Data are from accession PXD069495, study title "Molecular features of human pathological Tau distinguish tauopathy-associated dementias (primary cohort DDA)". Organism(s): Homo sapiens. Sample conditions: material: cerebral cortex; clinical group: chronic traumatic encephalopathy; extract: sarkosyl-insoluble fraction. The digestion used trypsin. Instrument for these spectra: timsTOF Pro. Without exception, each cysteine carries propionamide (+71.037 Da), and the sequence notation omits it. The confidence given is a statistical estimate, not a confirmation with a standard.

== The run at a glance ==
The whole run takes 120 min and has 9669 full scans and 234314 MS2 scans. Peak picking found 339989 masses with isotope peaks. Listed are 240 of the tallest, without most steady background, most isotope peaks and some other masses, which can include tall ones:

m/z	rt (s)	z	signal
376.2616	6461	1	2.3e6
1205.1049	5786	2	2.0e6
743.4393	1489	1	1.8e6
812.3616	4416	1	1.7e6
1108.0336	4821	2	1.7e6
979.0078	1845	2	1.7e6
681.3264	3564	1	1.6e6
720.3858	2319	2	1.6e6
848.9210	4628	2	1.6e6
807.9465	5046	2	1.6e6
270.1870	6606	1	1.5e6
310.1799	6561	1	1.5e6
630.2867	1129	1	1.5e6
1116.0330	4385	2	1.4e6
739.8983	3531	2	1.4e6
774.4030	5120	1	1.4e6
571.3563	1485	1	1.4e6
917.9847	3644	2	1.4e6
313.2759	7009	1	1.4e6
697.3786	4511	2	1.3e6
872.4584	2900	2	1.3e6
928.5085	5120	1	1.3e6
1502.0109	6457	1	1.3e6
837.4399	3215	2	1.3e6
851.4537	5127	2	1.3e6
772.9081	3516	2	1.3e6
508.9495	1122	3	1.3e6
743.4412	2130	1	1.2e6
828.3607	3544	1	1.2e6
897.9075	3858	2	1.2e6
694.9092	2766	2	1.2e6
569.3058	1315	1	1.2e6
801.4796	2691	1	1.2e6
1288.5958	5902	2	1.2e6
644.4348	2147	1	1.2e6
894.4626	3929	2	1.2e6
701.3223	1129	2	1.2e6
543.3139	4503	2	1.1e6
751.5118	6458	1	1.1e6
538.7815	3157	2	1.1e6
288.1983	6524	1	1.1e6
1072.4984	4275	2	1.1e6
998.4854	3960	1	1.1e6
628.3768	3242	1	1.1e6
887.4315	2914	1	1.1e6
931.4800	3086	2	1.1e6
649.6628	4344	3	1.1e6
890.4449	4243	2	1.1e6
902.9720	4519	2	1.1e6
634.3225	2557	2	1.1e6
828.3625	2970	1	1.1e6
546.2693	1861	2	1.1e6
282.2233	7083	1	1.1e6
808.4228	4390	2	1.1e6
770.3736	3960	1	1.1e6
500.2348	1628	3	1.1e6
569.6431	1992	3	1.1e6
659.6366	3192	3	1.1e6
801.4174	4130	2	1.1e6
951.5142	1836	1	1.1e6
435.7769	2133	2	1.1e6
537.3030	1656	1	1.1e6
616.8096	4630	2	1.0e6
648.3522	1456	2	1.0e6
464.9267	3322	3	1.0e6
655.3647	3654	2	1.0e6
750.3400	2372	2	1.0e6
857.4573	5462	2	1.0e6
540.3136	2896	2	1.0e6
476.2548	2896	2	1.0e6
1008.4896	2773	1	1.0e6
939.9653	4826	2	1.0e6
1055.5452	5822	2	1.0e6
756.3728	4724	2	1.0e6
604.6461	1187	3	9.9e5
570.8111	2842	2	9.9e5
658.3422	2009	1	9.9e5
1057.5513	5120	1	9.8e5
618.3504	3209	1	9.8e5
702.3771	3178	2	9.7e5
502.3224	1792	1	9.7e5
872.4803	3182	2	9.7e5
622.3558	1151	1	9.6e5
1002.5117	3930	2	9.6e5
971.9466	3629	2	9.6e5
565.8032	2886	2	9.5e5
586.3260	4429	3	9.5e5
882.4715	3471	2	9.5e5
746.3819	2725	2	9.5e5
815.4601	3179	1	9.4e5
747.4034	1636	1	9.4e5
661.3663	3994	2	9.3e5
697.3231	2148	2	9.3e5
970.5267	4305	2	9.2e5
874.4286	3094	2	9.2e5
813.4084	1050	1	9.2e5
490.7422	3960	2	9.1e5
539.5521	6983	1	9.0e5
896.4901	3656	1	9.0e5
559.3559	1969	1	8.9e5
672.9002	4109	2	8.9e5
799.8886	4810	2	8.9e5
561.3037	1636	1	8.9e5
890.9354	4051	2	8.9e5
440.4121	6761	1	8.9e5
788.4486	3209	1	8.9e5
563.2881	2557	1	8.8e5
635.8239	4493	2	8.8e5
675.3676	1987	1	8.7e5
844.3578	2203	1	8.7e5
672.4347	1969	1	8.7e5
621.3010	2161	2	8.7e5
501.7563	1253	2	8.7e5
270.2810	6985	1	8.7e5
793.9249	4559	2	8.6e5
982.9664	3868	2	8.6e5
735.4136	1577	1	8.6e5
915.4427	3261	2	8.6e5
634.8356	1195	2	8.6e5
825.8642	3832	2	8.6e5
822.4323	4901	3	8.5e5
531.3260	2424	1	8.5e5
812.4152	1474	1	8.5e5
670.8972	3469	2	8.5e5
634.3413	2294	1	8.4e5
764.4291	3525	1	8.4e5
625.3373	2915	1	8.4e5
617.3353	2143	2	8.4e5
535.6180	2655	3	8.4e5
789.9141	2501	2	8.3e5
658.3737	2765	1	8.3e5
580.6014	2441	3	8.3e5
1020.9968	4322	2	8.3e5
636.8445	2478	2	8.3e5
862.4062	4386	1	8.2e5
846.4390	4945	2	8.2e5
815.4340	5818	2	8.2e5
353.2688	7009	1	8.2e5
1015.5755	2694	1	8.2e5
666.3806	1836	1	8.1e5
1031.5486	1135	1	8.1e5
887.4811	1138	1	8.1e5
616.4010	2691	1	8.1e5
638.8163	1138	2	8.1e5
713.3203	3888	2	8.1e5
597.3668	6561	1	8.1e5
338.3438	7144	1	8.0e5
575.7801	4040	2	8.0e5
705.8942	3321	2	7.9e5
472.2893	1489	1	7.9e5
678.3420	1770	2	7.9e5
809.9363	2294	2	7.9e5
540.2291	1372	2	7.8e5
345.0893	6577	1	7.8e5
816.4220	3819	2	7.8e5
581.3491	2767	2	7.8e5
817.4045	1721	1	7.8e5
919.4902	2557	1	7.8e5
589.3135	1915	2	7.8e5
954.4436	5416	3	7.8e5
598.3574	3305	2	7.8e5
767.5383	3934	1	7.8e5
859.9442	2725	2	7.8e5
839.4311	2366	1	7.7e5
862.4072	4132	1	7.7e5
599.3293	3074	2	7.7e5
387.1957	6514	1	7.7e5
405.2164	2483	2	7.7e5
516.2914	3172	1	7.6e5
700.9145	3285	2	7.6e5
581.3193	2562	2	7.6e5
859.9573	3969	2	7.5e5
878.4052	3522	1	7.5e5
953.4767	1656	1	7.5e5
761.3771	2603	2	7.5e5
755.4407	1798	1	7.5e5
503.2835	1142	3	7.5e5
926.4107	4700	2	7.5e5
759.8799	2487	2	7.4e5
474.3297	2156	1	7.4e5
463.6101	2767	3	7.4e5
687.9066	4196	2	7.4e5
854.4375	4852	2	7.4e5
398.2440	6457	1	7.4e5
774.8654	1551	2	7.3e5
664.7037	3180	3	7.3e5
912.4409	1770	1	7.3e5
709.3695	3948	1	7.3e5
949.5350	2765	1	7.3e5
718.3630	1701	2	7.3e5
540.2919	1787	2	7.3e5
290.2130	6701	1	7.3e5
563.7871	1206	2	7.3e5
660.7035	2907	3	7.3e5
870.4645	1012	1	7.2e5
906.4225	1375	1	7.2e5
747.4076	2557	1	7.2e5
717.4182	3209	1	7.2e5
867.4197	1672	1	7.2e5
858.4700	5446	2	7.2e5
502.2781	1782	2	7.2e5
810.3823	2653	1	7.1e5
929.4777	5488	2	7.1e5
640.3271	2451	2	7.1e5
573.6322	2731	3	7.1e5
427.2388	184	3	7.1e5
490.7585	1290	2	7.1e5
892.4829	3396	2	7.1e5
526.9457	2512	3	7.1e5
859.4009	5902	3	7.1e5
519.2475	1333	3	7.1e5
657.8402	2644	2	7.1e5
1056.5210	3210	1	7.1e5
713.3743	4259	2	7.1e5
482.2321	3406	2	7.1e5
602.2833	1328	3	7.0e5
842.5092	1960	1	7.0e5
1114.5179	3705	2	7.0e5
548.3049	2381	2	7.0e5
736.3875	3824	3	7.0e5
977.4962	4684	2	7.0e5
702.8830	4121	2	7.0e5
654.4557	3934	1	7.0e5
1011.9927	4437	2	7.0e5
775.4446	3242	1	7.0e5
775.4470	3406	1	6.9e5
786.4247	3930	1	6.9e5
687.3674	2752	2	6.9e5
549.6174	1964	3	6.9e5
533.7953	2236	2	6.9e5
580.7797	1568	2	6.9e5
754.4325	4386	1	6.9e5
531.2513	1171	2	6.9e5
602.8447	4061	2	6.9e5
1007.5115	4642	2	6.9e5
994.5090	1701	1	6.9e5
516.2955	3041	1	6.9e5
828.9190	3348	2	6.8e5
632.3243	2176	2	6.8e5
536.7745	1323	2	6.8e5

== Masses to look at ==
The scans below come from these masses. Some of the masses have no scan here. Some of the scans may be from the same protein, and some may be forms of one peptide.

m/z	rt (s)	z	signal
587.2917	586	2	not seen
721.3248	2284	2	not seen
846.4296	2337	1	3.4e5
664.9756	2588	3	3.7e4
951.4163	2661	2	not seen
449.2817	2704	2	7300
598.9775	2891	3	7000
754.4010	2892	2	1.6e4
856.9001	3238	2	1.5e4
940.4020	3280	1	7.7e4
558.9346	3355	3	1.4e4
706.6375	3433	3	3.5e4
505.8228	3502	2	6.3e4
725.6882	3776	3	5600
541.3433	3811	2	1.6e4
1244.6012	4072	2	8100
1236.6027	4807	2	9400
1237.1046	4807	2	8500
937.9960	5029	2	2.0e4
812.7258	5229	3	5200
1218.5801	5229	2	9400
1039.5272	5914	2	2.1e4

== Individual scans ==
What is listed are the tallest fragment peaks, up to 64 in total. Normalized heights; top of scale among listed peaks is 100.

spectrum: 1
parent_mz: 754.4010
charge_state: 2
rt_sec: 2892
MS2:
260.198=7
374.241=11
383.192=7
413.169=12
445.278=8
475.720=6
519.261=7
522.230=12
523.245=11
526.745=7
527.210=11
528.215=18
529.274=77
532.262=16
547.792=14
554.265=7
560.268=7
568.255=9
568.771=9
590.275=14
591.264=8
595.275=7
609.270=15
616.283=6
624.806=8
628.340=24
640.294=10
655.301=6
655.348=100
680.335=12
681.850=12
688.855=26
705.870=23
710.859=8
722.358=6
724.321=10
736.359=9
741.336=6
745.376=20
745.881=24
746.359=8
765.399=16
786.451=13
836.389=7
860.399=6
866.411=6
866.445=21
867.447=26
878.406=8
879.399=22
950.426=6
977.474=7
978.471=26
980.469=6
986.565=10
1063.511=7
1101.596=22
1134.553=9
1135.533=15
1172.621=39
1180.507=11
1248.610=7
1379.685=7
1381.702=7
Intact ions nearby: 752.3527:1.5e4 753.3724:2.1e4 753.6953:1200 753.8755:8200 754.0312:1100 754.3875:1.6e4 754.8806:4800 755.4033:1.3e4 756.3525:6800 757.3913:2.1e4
Ranked matches:
- PTHADSLNNLANIK: 0.99
Protein: UDP-N-acetylglucosamine--peptide N-acetylglucosaminyltransferase 110 kDa subunit (OGT, O15294)
Fragment matches: 260.198 y_2, 374.241 y_3, 445.278 y_4, 786.451 y_7, 986.565 y_9, 1101.596 y_10, 1172.621 y_11, 655.348 y_12(2+), 705.870 y_13(2+), 522.230 b_5, 609.270 b_6, 722.358 b_7, 836.389 b_8, 950.426 b_9, 475.720 b_9(2+), 1063.511 b_10, 532.262 b_10(2+), 1134.553 b_11, 1248.610 b_12, 624.806 b_12(2+), 616.283 b_12-NH3(2+), 745.881 parent-NH3(2+)

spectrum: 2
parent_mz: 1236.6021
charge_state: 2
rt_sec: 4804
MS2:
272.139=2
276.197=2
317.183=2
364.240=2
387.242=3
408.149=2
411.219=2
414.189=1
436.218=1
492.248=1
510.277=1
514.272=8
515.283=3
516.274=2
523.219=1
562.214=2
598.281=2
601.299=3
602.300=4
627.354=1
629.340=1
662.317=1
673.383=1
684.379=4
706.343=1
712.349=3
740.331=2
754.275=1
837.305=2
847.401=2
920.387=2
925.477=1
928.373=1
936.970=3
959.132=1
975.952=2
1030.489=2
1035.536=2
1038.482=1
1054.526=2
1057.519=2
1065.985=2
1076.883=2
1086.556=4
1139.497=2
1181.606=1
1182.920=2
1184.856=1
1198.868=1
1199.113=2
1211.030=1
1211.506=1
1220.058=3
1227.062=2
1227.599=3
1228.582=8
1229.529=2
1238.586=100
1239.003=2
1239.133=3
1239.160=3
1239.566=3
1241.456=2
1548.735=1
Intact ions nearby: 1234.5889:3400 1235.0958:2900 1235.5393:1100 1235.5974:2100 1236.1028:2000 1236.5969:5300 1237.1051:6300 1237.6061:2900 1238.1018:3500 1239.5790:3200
Ranked matches:
- FPAVGEPNIQQYAQNMGLPQNR: 0.90
Protein: UDP-N-acetylglucosamine--peptide N-acetylglucosaminyltransferase 110 kDa subunit (OGT, O15294)
Fragment matches: 514.272 y_4, 627.354 y_5, 684.379 y_6, 1057.519 y_9, 601.299 b_6, 925.477 b_9, 1181.606 b_11, 272.139 y_2-NH3, 1035.536 b_10-H2O, 1227.599 parent-H2O(2+)

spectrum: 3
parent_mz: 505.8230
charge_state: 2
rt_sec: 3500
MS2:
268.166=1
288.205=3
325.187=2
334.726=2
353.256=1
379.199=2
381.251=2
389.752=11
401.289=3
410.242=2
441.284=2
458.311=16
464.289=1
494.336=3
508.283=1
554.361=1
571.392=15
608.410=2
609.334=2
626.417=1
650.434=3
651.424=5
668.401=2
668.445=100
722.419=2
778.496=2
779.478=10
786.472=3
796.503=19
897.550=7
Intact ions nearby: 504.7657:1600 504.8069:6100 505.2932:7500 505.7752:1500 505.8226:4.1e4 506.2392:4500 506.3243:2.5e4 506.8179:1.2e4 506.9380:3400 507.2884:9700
Ranked matches:
- LTQPLGLLR: 0.99
Protein: Myeloid-associated differentiation marker (MYADM, Q96S97)
Fragment matches: 288.205 y_2, 401.289 y_3, 458.311 y_4, 571.392 y_5, 668.445 y_6, 334.726 y_6(2+), 796.503 y_7, 897.550 y_8, 441.284 y_4-NH3, 554.361 y_5-NH3, 651.424 y_6-NH3, 779.478 y_7-NH3, 325.187 b_3-H2O, 268.166 internal-PLG, 381.251 internal-PLGL, 494.336 internal-PLGLL

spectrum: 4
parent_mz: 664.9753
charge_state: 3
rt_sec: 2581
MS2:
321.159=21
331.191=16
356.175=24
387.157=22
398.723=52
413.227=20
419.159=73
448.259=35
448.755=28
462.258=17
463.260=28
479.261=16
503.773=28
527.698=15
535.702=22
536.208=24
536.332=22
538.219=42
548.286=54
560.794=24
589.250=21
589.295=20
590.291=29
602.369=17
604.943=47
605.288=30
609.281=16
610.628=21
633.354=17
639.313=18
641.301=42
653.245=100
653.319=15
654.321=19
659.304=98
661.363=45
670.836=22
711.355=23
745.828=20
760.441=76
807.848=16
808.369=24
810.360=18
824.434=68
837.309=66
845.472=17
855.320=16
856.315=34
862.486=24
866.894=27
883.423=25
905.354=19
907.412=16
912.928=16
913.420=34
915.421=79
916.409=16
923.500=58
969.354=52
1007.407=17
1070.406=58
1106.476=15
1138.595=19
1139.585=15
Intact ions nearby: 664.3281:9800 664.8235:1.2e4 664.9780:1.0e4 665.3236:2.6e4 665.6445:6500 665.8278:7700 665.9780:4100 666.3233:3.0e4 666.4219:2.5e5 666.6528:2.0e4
Ranked matches: not identified

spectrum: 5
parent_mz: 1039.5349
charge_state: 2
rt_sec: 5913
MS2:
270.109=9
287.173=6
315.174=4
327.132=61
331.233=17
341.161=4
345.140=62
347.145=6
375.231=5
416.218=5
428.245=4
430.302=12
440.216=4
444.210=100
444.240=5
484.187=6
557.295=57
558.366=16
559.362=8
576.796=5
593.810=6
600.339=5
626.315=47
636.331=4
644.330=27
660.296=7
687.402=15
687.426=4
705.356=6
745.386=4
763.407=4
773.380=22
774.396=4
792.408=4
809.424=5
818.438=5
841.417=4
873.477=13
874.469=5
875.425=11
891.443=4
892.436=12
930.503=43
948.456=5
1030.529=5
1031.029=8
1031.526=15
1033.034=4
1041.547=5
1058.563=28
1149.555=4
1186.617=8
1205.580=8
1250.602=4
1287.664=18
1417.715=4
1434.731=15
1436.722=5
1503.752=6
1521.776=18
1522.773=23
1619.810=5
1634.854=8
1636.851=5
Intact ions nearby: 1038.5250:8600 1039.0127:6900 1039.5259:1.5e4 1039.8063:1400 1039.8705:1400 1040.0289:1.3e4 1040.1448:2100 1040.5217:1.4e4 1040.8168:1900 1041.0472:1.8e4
Ranked matches:
- (ac)-SASGVLSFTQQGWEQVLAK: 0.99
Protein: Sec1 family domain-containing protein 2 (SCFD2, Q8WU76)
Fragment matches: 331.233 y_3, 430.302 y_4, 558.366 y_5, 687.402 y_6, 873.477 y_7, 930.503 y_8, 1058.563 y_9, 1186.617 y_10, 593.810 y_10(2+), 1287.664 y_11, 1434.731 y_12, 1521.776 y_13, 1634.854 y_14, 345.140 b_4, 444.210 b_5, 557.295 b_6, 644.330 b_7, 892.436 b_9, 1205.580 b_12, 1041.547 y_9-NH3, 1417.715 y_12-NH3, 1503.752 y_13-H2O, 809.424 y_14-NH3(2+), 270.109 b_3-H2O, 327.132 b_4-H2O, 626.315 b_7-H2O, 773.380 b_8-H2O, 1030.529 parent-H2O(2+), 1031.029 parent-NH3(2+), 1031.526 parent-NH3(2+) M+1, 1522.773 y_13 M+1

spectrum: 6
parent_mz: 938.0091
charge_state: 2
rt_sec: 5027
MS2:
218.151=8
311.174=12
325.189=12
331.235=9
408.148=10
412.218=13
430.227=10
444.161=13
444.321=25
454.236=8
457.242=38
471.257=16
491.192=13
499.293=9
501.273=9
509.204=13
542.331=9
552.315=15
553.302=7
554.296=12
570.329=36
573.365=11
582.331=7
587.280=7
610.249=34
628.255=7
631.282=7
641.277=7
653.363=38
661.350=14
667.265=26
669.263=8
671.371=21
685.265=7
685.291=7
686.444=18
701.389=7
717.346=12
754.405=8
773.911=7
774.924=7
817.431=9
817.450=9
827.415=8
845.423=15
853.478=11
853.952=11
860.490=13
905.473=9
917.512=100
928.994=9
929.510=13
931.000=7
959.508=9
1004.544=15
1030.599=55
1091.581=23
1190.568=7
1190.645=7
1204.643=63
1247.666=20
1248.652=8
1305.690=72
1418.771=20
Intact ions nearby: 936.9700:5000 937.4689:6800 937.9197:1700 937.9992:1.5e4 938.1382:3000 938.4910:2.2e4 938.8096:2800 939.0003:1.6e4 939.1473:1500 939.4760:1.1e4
Ranked matches:
- VAASQLTCLGCLELIAK: 0.99
Protein: UDP-N-acetylglucosamine--peptide N-acetylglucosaminyltransferase 110 kDa subunit (OGT, O15294)
Fragment matches: 218.151 y_2, 331.235 y_3, 444.321 y_4, 573.365 y_5, 686.444 y_6, 860.490 y_7, 917.512 y_8, 1030.599 y_9, 1204.643 y_10, 1305.690 y_11, 1418.771 y_12, 773.911 y_13(2+), 817.431 y_14(2+), 457.242 b_5, 570.329 b_6, 671.371 b_7, 845.423 b_8, 701.389 y_12-NH3(2+), 311.174 b_4-H2O, 552.315 b_6-H2O, 553.302 b_6-NH3, 653.363 b_7-H2O, 827.415 b_8-H2O, 542.331 a_6, 928.994 parent-H2O(2+), 929.510 parent-NH3(2+), 430.227 internal-SQLT

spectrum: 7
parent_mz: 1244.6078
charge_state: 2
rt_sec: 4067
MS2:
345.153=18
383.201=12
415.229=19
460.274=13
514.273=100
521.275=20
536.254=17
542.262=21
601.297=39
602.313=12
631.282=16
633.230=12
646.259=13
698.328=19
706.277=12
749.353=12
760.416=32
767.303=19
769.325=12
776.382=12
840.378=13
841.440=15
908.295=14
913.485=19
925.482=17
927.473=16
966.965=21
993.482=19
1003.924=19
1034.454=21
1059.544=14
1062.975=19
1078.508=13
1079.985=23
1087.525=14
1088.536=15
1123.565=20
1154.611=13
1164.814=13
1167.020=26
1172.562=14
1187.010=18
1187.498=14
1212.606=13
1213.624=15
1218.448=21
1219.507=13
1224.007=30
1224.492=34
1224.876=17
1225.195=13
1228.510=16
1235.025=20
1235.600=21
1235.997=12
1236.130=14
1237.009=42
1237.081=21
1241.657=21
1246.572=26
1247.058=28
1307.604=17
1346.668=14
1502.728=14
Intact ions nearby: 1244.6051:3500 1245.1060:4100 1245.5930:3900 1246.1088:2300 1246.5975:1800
Relative to scan 2, this peptide measures about 16.01 Da heavier. Recurring here: that scan's b_6, b_9 and y_4.
Ranked matches:
- FPAVGEPNIQQYAQNM(ox)GLPQNR: 0.60
Protein: UDP-N-acetylglucosamine--peptide N-acetylglucosaminyltransferase 110 kDa subunit (OGT, O15294), if the peptide is right
Fragment matches: 514.273 y_4, 1307.604 y_11, 415.229 b_4, 601.297 b_6, 925.482 b_9, 1078.508 y_19-NH3(2+), 1212.606 parent-CH4SO(2+), 1235.600 parent-H2O(2+)

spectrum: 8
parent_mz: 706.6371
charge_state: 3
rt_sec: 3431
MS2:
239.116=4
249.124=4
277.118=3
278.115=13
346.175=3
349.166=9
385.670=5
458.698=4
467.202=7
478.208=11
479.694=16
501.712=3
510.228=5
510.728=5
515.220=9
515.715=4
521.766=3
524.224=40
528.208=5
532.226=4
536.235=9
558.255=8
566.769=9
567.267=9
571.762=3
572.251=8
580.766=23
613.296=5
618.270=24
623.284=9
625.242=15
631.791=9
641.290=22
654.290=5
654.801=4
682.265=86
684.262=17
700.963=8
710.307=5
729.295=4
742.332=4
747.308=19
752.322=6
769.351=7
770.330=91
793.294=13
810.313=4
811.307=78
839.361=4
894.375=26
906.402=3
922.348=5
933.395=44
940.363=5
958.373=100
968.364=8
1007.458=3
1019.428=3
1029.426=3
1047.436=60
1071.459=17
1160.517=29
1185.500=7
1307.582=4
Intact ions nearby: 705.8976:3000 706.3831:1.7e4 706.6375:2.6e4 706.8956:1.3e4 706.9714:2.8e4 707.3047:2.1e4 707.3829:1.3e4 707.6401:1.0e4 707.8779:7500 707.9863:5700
Ranked matches: no peptide assigned

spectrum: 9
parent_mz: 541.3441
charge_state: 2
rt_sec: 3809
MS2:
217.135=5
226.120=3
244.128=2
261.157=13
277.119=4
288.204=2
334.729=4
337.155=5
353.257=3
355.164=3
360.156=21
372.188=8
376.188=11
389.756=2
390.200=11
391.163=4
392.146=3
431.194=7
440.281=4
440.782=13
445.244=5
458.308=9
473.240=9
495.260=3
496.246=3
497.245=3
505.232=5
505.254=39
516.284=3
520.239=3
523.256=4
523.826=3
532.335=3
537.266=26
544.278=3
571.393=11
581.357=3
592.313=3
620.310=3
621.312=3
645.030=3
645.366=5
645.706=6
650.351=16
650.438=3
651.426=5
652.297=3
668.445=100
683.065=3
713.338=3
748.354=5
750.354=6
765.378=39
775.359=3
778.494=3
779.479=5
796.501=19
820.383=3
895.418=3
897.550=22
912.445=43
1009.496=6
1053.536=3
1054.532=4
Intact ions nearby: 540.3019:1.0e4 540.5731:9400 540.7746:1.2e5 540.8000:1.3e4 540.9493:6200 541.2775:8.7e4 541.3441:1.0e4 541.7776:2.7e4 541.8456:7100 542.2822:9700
Relative to scan 3, this peptide measures about 71.04 Da heavier. Recurring here: that scan's y_2, y_4, y_5, y_6, y_6(2+), y_7 and y_8.
Ranked matches:
- ALTQPLGLLR: 0.99
Protein: Myeloid-associated differentiation marker (MYADM, Q96S97)
Fragment matches: 288.204 y_2, 458.308 y_4, 571.393 y_5, 668.445 y_6, 334.729 y_6(2+), 796.501 y_7, 897.550 y_8, 651.426 y_6-NH3, 779.479 y_7-NH3, 532.335 parent-H2O(2+)
Likely interfering peptide: APFDLFENK [z=2] - 261.157 y_2, 390.200 y_3, 431.194 b_4, 537.266 y_4, 544.278 b_5, 650.351 y_5, 765.378 y_6, 820.383 b_7, 912.445 y_7, 1009.496 y_8

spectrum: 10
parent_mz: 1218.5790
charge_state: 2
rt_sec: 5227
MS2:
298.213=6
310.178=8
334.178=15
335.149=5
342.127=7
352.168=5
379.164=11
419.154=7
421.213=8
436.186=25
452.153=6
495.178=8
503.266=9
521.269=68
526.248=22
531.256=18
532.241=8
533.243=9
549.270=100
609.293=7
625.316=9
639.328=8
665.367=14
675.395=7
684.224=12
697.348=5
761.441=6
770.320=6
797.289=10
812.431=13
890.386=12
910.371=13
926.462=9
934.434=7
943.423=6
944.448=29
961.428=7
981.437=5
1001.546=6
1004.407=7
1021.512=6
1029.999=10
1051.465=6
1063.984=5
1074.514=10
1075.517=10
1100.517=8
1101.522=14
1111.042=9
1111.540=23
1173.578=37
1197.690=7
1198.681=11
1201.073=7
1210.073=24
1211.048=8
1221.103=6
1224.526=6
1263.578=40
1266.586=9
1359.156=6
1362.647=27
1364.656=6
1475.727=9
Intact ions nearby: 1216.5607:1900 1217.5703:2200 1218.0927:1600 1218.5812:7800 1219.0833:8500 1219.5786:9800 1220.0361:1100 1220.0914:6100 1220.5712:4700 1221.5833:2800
Ranked matches:
- SQYGLPEDAIVYCNFNQLYK: 0.99
Protein: UDP-N-acetylglucosamine--peptide N-acetylglucosaminyltransferase 110 kDa subunit (OGT, O15294)
Fragment matches: 310.178 y_2, 665.367 y_5, 812.431 y_6, 926.462 y_7, 1100.517 y_8, 1263.578 y_9, 1362.647 y_10, 1475.727 y_11, 944.448 y_15(2+), 1111.042 y_18(2+), 379.164 b_3, 436.186 b_4, 549.270 b_5, 890.386 b_8, 961.428 b_9, 1074.514 b_10, 1173.578 b_11, 419.154 b_4-NH3, 531.256 b_5-H2O, 532.241 b_5-NH3, 943.423 b_9-H2O, 521.269 a_5, 1210.073 parent-NH3(2+), 334.178 internal-YGL, 342.127 internal-PED, 526.248 internal-PEDAI, 625.316 internal-PEDAIV, 1075.517 b_10 M+1, 1111.540 y_18(2+) M+1

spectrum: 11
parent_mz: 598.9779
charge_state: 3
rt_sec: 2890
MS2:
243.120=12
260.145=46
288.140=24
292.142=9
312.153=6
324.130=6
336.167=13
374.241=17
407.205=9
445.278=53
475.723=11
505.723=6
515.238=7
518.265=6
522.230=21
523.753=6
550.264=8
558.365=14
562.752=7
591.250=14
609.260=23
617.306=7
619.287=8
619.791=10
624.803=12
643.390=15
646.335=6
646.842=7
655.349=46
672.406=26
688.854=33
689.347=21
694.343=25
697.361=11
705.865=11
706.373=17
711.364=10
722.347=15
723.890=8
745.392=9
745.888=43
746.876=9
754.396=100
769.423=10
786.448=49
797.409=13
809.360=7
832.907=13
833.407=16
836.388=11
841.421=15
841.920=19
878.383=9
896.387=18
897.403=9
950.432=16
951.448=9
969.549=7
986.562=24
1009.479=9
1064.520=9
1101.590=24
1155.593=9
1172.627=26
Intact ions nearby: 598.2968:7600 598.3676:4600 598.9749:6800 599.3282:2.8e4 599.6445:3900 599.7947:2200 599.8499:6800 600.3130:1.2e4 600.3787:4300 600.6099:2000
Against scan 1, this peptide measures about 287.12 Da heavier. Recurring here: that scan's y_3, y_4, y_7, y_9, y_10, y_11, y_12(2+) and y_13(2+). Moved by the same mass, divided by the ion's charge: scan 1's b_5 to 809.360 (b_7 here), b_6 to 896.387 (b_8 here), b_7 to 1009.479 (b_9 here), b_9(2+) to 619.287 (b_11(2+) here).
Ranked matches:
- LCPTHADSLNNLANIK: 0.99
Protein: UDP-N-acetylglucosamine--peptide N-acetylglucosaminyltransferase 110 kDa subunit (OGT, O15294)
Fragment matches: 374.241 y_3, 445.278 y_4, 558.365 y_5, 672.406 y_6, 786.448 y_7, 986.562 y_9, 1101.590 y_10, 1172.627 y_11, 655.349 y_12(2+), 705.865 y_13(2+), 754.396 y_14(2+), 841.421 y_15(2+), 288.140 b_2, 312.153 b_5(2+), 694.343 b_6, 809.360 b_7, 896.387 b_8, 1009.479 b_9, 619.287 b_11(2+), 769.423 y_7-NH3, 969.549 y_9-NH3, 1155.593 y_11-NH3, 646.335 y_12-H2O(2+), 646.842 y_12-NH3(2+), 697.361 y_13-NH3(2+), 745.392 y_14-H2O(2+), 745.888 y_14-NH3(2+), 832.907 y_15-NH3(2+), 878.383 b_8-H2O, 260.145 a_2, 324.130 internal-HAD, 336.167 internal-PTH, 407.205 internal-PTHA, 522.230 internal-PTHAD, 609.260 internal-PTHADS, 619.791 b_11(2+) M+1, 833.407 y_15-NH3(2+) M+1, 841.920 y_15(2+) M+1

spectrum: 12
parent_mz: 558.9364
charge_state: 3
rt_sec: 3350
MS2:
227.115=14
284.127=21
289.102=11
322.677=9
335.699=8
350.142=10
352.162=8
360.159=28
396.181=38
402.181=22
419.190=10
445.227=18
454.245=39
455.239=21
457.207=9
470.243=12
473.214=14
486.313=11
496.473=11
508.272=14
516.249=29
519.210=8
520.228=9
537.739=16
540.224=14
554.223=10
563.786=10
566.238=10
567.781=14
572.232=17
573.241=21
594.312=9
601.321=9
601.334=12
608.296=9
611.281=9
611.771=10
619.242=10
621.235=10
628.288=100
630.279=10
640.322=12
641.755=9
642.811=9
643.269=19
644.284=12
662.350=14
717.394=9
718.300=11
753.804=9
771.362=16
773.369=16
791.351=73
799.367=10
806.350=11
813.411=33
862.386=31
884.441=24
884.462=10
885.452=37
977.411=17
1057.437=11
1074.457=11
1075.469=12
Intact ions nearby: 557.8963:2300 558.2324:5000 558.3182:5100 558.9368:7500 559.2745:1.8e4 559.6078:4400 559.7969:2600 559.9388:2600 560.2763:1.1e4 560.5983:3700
Ranked matches:
- LKPDFPDAYCNLAH: 0.99
Protein: UDP-N-acetylglucosamine--peptide N-acetylglucosaminyltransferase 110 kDa subunit (OGT, O15294)
Fragment matches: 227.115 y_2, 454.245 y_4, 628.288 y_5, 791.351 y_6, 396.181 y_6(2+), 862.386 y_7, 977.411 y_8, 1074.457 y_9, 537.739 y_9(2+), 601.334 b_5, 813.411 b_7, 884.441 b_8, 611.281 b_10(2+), 1057.437 y_9-NH3, 402.181 internal-CNL, 457.207 internal-PDFP, 473.214 internal-CNLA, 572.232 internal-PDFPD, 621.235 internal-PDAYC, 643.269 internal-PDFPDA, 1075.469 y_9 M+1

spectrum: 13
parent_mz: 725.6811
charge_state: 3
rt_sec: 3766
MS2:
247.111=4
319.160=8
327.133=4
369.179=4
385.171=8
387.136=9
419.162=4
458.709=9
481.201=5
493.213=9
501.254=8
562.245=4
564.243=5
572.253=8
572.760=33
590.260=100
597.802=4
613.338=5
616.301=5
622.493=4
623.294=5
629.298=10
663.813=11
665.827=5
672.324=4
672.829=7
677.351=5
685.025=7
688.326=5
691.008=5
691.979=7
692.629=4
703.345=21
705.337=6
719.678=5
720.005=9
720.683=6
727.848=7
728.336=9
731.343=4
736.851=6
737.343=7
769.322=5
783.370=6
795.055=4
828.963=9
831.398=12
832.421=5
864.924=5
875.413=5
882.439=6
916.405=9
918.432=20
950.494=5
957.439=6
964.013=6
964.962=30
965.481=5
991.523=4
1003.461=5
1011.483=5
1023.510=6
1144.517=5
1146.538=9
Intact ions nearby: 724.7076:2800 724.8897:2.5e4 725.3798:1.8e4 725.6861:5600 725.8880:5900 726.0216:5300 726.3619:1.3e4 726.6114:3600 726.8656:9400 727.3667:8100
Ranked matches:
- VM(ox)AEANHFIDLSQIPCN(deam)GK: 0.95
Protein: UDP-N-acetylglucosamine--peptide N-acetylglucosaminyltransferase 110 kDa subunit (OGT, O15294)
Fragment matches: 319.160 y_3, 493.213 y_4, 590.260 y_5, 703.345 y_6, 831.398 y_7, 918.432 y_8, 1146.538 y_10, 864.924 y_15(2+), 964.962 y_17(2+), 247.111 b_2, 769.322 b_7, 385.171 b_7(2+), 916.405 b_8, 458.709 b_8(2+), 1144.517 b_10, 572.760 b_10(2+), 629.298 b_11(2+), 672.829 b_12(2+), 736.851 b_13(2+), 705.337 b_7-CH4SO, 965.481 b_9-CH4SO, 1011.483 b_9-H2O, 564.243 b_10-NH3(2+), 663.813 b_12-H2O(2+), 727.848 b_13-H2O(2+), 728.336 b_13-NH3(2+), 719.678 parent-H2O(3+), 720.005 parent-NH3(3+), 387.136 internal-PCN(deam), 419.162 internal-M(ox)AEA

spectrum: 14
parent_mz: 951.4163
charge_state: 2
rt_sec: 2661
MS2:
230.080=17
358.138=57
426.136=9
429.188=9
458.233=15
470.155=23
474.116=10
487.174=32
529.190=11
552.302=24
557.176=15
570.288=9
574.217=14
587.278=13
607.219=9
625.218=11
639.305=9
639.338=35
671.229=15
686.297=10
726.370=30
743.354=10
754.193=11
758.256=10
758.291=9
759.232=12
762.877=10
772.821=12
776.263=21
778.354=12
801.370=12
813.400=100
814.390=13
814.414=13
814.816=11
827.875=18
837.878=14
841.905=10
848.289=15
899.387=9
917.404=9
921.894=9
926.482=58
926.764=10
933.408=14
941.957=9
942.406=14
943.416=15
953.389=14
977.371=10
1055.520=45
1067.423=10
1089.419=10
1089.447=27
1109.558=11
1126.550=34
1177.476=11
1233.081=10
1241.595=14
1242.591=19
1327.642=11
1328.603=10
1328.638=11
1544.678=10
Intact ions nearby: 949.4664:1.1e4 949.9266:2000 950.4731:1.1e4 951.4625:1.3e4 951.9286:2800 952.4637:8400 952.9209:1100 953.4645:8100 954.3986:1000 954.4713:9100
Ranked matches:
- DNQESSDAELSSSEYIK: 0.99
Protein: Chromosome alignment-maintaining phosphoprotein 1 (CHAMP1, Q96JM3)
Fragment matches: 552.302 y_4, 639.338 y_5, 726.370 y_6, 813.400 y_7, 926.482 y_8, 1055.520 y_9, 1126.550 y_10, 1241.595 y_11, 1328.638 y_12, 1544.678 y_14, 230.080 b_2, 358.138 b_3, 487.174 b_4, 574.217 b_5, 776.263 b_7, 1089.447 b_10, 1109.558 y_10-NH3, 827.875 y_15-H2O(2+), 470.155 b_4-NH3, 557.176 b_5-NH3, 758.256 b_7-H2O, 759.232 b_7-NH3, 942.406 parent-H2O(2+), 1242.591 y_11 M+1

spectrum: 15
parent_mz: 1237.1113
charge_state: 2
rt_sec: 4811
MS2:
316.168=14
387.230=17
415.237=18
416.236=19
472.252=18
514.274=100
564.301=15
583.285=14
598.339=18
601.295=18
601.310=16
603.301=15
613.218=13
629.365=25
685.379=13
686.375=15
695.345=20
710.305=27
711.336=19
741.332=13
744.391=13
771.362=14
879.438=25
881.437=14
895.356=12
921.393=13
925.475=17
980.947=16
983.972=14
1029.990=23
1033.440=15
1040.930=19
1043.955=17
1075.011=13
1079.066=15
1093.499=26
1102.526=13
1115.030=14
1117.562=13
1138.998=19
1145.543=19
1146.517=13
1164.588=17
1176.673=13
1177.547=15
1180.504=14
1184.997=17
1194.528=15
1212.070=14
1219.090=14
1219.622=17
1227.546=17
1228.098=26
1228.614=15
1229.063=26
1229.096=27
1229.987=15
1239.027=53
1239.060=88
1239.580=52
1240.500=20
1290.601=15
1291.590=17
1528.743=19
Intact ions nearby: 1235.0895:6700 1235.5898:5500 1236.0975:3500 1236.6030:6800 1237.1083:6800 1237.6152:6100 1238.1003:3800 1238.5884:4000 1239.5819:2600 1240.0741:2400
Ranked matches:
- FPAVGEPNIQQYAQNMGLPQNR isolated at M+1: 0.20
- FPAVGEPNIQQYAQN(deam)MGLPQNR: 0.05
Protein: UDP-N-acetylglucosamine--peptide N-acetylglucosaminyltransferase 110 kDa subunit (OGT, O15294), if the peptide is right
Fragment matches (best match): 514.274 y_4, 316.168 b_3, 415.237 b_4, 472.252 b_5, 601.295 b_6, 925.475 b_9, 879.438 y_15-NH3(2+), 583.285 b_6-H2O, 1164.588 b_11-NH3, 1228.098 parent-NH3(2+)

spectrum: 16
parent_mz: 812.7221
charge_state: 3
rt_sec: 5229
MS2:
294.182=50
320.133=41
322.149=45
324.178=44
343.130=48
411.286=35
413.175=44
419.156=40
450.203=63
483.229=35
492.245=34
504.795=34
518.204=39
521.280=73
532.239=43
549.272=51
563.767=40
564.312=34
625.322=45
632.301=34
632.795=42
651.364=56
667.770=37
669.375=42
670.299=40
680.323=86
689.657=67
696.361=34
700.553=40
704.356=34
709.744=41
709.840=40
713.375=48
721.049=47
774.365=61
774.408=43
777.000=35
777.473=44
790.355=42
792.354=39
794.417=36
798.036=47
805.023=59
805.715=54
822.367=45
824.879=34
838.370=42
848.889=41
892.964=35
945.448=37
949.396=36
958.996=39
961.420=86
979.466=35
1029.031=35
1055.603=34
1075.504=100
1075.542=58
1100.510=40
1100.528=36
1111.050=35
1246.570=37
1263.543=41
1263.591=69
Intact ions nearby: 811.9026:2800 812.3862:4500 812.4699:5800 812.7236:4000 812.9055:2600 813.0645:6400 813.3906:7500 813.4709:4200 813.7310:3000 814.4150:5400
Same neutral mass as scan 10, at another charge and at about the same time. The peaks in common include that scan's b_5, y_8, y_9 and y_18(2+).
Ranked matches:
- SQYGLPEDAIVYCNFNQLYK: 0.90
Protein: UDP-N-acetylglucosamine--peptide N-acetylglucosaminyltransferase 110 kDa subunit (OGT, O15294)
Fragment matches: 1100.528 y_8, 1263.591 y_9, 632.301 y_9(2+), 1111.050 y_18(2+), 549.272 b_5, 1246.570 y_9-NH3, 419.156 b_4-NH3, 532.239 b_5-NH3, 521.280 a_5

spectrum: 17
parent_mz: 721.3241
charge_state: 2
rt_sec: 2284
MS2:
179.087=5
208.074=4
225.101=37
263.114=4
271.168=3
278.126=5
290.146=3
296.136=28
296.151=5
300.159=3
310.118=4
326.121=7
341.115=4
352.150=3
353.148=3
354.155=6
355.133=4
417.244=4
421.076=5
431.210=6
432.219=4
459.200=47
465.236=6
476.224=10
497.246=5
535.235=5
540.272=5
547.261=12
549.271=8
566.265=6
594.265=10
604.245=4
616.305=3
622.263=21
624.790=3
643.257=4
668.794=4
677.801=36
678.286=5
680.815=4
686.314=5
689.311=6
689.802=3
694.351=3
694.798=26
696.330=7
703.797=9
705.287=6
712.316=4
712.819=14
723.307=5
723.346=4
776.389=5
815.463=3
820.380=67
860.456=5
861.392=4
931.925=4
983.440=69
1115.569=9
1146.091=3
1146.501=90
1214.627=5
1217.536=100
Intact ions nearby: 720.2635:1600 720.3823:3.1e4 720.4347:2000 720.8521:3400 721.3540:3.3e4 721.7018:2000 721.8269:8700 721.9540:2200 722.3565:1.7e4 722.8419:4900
Ranked matches:
- SHAYYVCAWDR: 0.99
Protein: Myeloid-associated differentiation marker (MYADM, Q96S97)
Fragment matches: 290.146 y_2, 476.224 y_3, 547.261 y_4, 820.380 y_6, 983.440 y_7, 1146.501 y_8, 1217.536 y_9, 677.801 y_10(2+), 225.101 b_2, 296.136 b_3, 459.200 b_4, 622.263 b_5, 352.150 y_5-H2O(2+), 668.794 y_10-H2O(2+), 278.126 b_3-H2O, 604.245 b_5-H2O, 594.265 a_5, 712.316 parent-H2O(2+)

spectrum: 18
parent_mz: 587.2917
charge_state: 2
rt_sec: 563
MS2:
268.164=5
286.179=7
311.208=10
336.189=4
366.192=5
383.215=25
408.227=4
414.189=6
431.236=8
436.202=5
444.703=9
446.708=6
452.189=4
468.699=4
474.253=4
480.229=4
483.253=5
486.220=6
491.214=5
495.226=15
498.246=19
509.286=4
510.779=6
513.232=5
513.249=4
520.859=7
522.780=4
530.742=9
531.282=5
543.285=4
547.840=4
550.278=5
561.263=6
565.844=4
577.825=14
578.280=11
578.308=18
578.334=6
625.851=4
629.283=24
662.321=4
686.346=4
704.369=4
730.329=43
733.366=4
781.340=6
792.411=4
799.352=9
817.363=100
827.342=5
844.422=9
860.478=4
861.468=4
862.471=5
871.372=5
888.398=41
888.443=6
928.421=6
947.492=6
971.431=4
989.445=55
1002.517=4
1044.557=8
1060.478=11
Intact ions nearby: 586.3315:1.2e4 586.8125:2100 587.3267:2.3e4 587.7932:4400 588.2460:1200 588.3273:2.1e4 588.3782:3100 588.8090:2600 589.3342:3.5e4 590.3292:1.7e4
Ranked matches: no confident match

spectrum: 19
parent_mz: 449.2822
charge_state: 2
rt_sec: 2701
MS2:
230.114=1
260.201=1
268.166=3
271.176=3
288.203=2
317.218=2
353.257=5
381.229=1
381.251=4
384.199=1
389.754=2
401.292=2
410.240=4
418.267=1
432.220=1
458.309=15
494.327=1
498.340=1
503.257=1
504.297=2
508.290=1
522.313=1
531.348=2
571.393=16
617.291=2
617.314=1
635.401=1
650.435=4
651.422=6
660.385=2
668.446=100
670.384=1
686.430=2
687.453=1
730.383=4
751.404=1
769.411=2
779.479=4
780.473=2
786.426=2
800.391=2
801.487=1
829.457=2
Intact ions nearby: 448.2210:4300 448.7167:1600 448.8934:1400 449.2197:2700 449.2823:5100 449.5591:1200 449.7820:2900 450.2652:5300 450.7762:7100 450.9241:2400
Compared with scan 3, the neutral mass is about 113.08 Da lighter. Shared peaks include that scan's y_2, y_3, y_4, y_5 and y_6.
Ranked matches:
- TQPLGLLR: 0.99
Protein: Myeloid-associated differentiation marker (MYADM, Q96S97)
Fragment matches: 288.203 y_2, 401.292 y_3, 458.309 y_4, 571.393 y_5, 668.446 y_6, 230.114 b_2, 271.176 y_2-NH3, 651.422 y_6-NH3, 779.479 y_7-NH3, 268.166 internal-PLG, 381.251 internal-PLGL

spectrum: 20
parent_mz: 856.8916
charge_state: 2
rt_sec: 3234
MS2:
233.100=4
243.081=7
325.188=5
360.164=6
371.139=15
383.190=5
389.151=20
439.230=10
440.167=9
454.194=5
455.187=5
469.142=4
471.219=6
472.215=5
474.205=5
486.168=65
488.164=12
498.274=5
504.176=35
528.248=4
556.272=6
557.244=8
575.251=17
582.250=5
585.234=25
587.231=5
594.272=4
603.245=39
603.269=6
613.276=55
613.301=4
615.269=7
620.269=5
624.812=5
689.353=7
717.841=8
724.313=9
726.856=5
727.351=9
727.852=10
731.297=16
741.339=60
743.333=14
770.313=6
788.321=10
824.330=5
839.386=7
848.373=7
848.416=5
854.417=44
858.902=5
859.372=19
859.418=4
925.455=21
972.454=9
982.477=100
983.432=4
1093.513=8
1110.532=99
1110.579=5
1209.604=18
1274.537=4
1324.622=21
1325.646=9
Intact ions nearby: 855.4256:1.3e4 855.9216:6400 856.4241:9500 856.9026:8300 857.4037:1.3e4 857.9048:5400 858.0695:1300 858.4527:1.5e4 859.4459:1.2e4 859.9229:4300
Ranked matches:
- EMQDVQGALQCYTR: 0.99
Protein: UDP-N-acetylglucosamine--peptide N-acetylglucosaminyltransferase 110 kDa subunit (OGT, O15294)
Fragment matches: 439.230 y_3, 613.276 y_4, 741.339 y_5, 854.417 y_6, 925.455 y_7, 982.477 y_8, 1110.532 y_9, 1209.604 y_10, 1324.622 y_11, 726.856 y_12(2+), 389.151 b_3, 504.176 b_4, 603.245 b_5, 731.297 b_6, 788.321 b_7, 859.372 b_8, 972.454 b_9, 1274.537 b_11, 724.313 y_5-NH3, 1093.513 y_9-NH3, 717.841 y_12-H2O(2+), 243.081 b_2-H2O, 371.139 b_3-H2O, 486.168 b_4-H2O, 585.234 b_5-H2O, 770.313 b_7-H2O, 233.100 a_2, 575.251 a_5, 848.373 parent-NH3(2+), 471.219 internal-QDVQ, 474.205 internal-MQDV

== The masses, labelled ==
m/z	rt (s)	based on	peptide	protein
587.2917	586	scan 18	unknown	-
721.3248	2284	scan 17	SHAYYVCAWDR	MYADM
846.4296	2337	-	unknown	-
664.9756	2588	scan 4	unknown	-
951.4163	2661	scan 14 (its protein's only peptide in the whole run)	DNQESSDAELSSSEYIK	CHAMP1 (rests on one peptide)
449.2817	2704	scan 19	TQPLGLLR	MYADM
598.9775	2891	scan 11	LCPTHADSLNNLANIK	OGT
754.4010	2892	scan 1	PTHADSLNNLANIK	OGT
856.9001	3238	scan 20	EMQDVQGALQCYTR	OGT
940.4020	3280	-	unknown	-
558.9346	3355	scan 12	LKPDFPDAYCNLAH	OGT
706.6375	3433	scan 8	unknown	-
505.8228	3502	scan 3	LTQPLGLLR	MYADM
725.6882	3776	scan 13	VM(ox)AEANHFIDLSQIPCN(deam)GK	OGT
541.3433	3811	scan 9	ALTQPLGLLR	MYADM
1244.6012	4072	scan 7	FPAVGEPNIQQYAQNM(ox)GLPQNR (uncertain)	OGT, if the peptide is right
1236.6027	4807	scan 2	FPAVGEPNIQQYAQNMGLPQNR	OGT
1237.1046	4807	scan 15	FPAVGEPNIQQYAQNMGLPQNR isolated at M+1 (only a guess)	OGT, if the peptide is right
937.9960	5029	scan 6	VAASQLTCLGCLELIAK	OGT
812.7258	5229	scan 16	SQYGLPEDAIVYCNFNQLYK	OGT
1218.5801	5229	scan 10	SQYGLPEDAIVYCNFNQLYK	OGT
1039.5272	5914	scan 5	(ac)-SASGVLSFTQQGWEQVLAK	SCFD2

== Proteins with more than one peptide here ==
- Scans 1, 2, 6, 10, 11, 12, 13, 16 and 20: 8 peptides of UDP-N-acetylglucosamine--peptide N-acetylglucosaminyltransferase 110 kDa subunit (OGT, O15294). These scans cover residues 322-337, 407-420, 458-471, 605-623, 833-852, 878-899 and 955-971 of its 1046 residues. Scans 7 and 15 may belong here too.
- Scans 3, 9, 17 and 19: 4 peptides of Myeloid-associated differentiation marker (MYADM, Q96S97). These scans cover residues 31-40 and 282-292 of its 322 residues.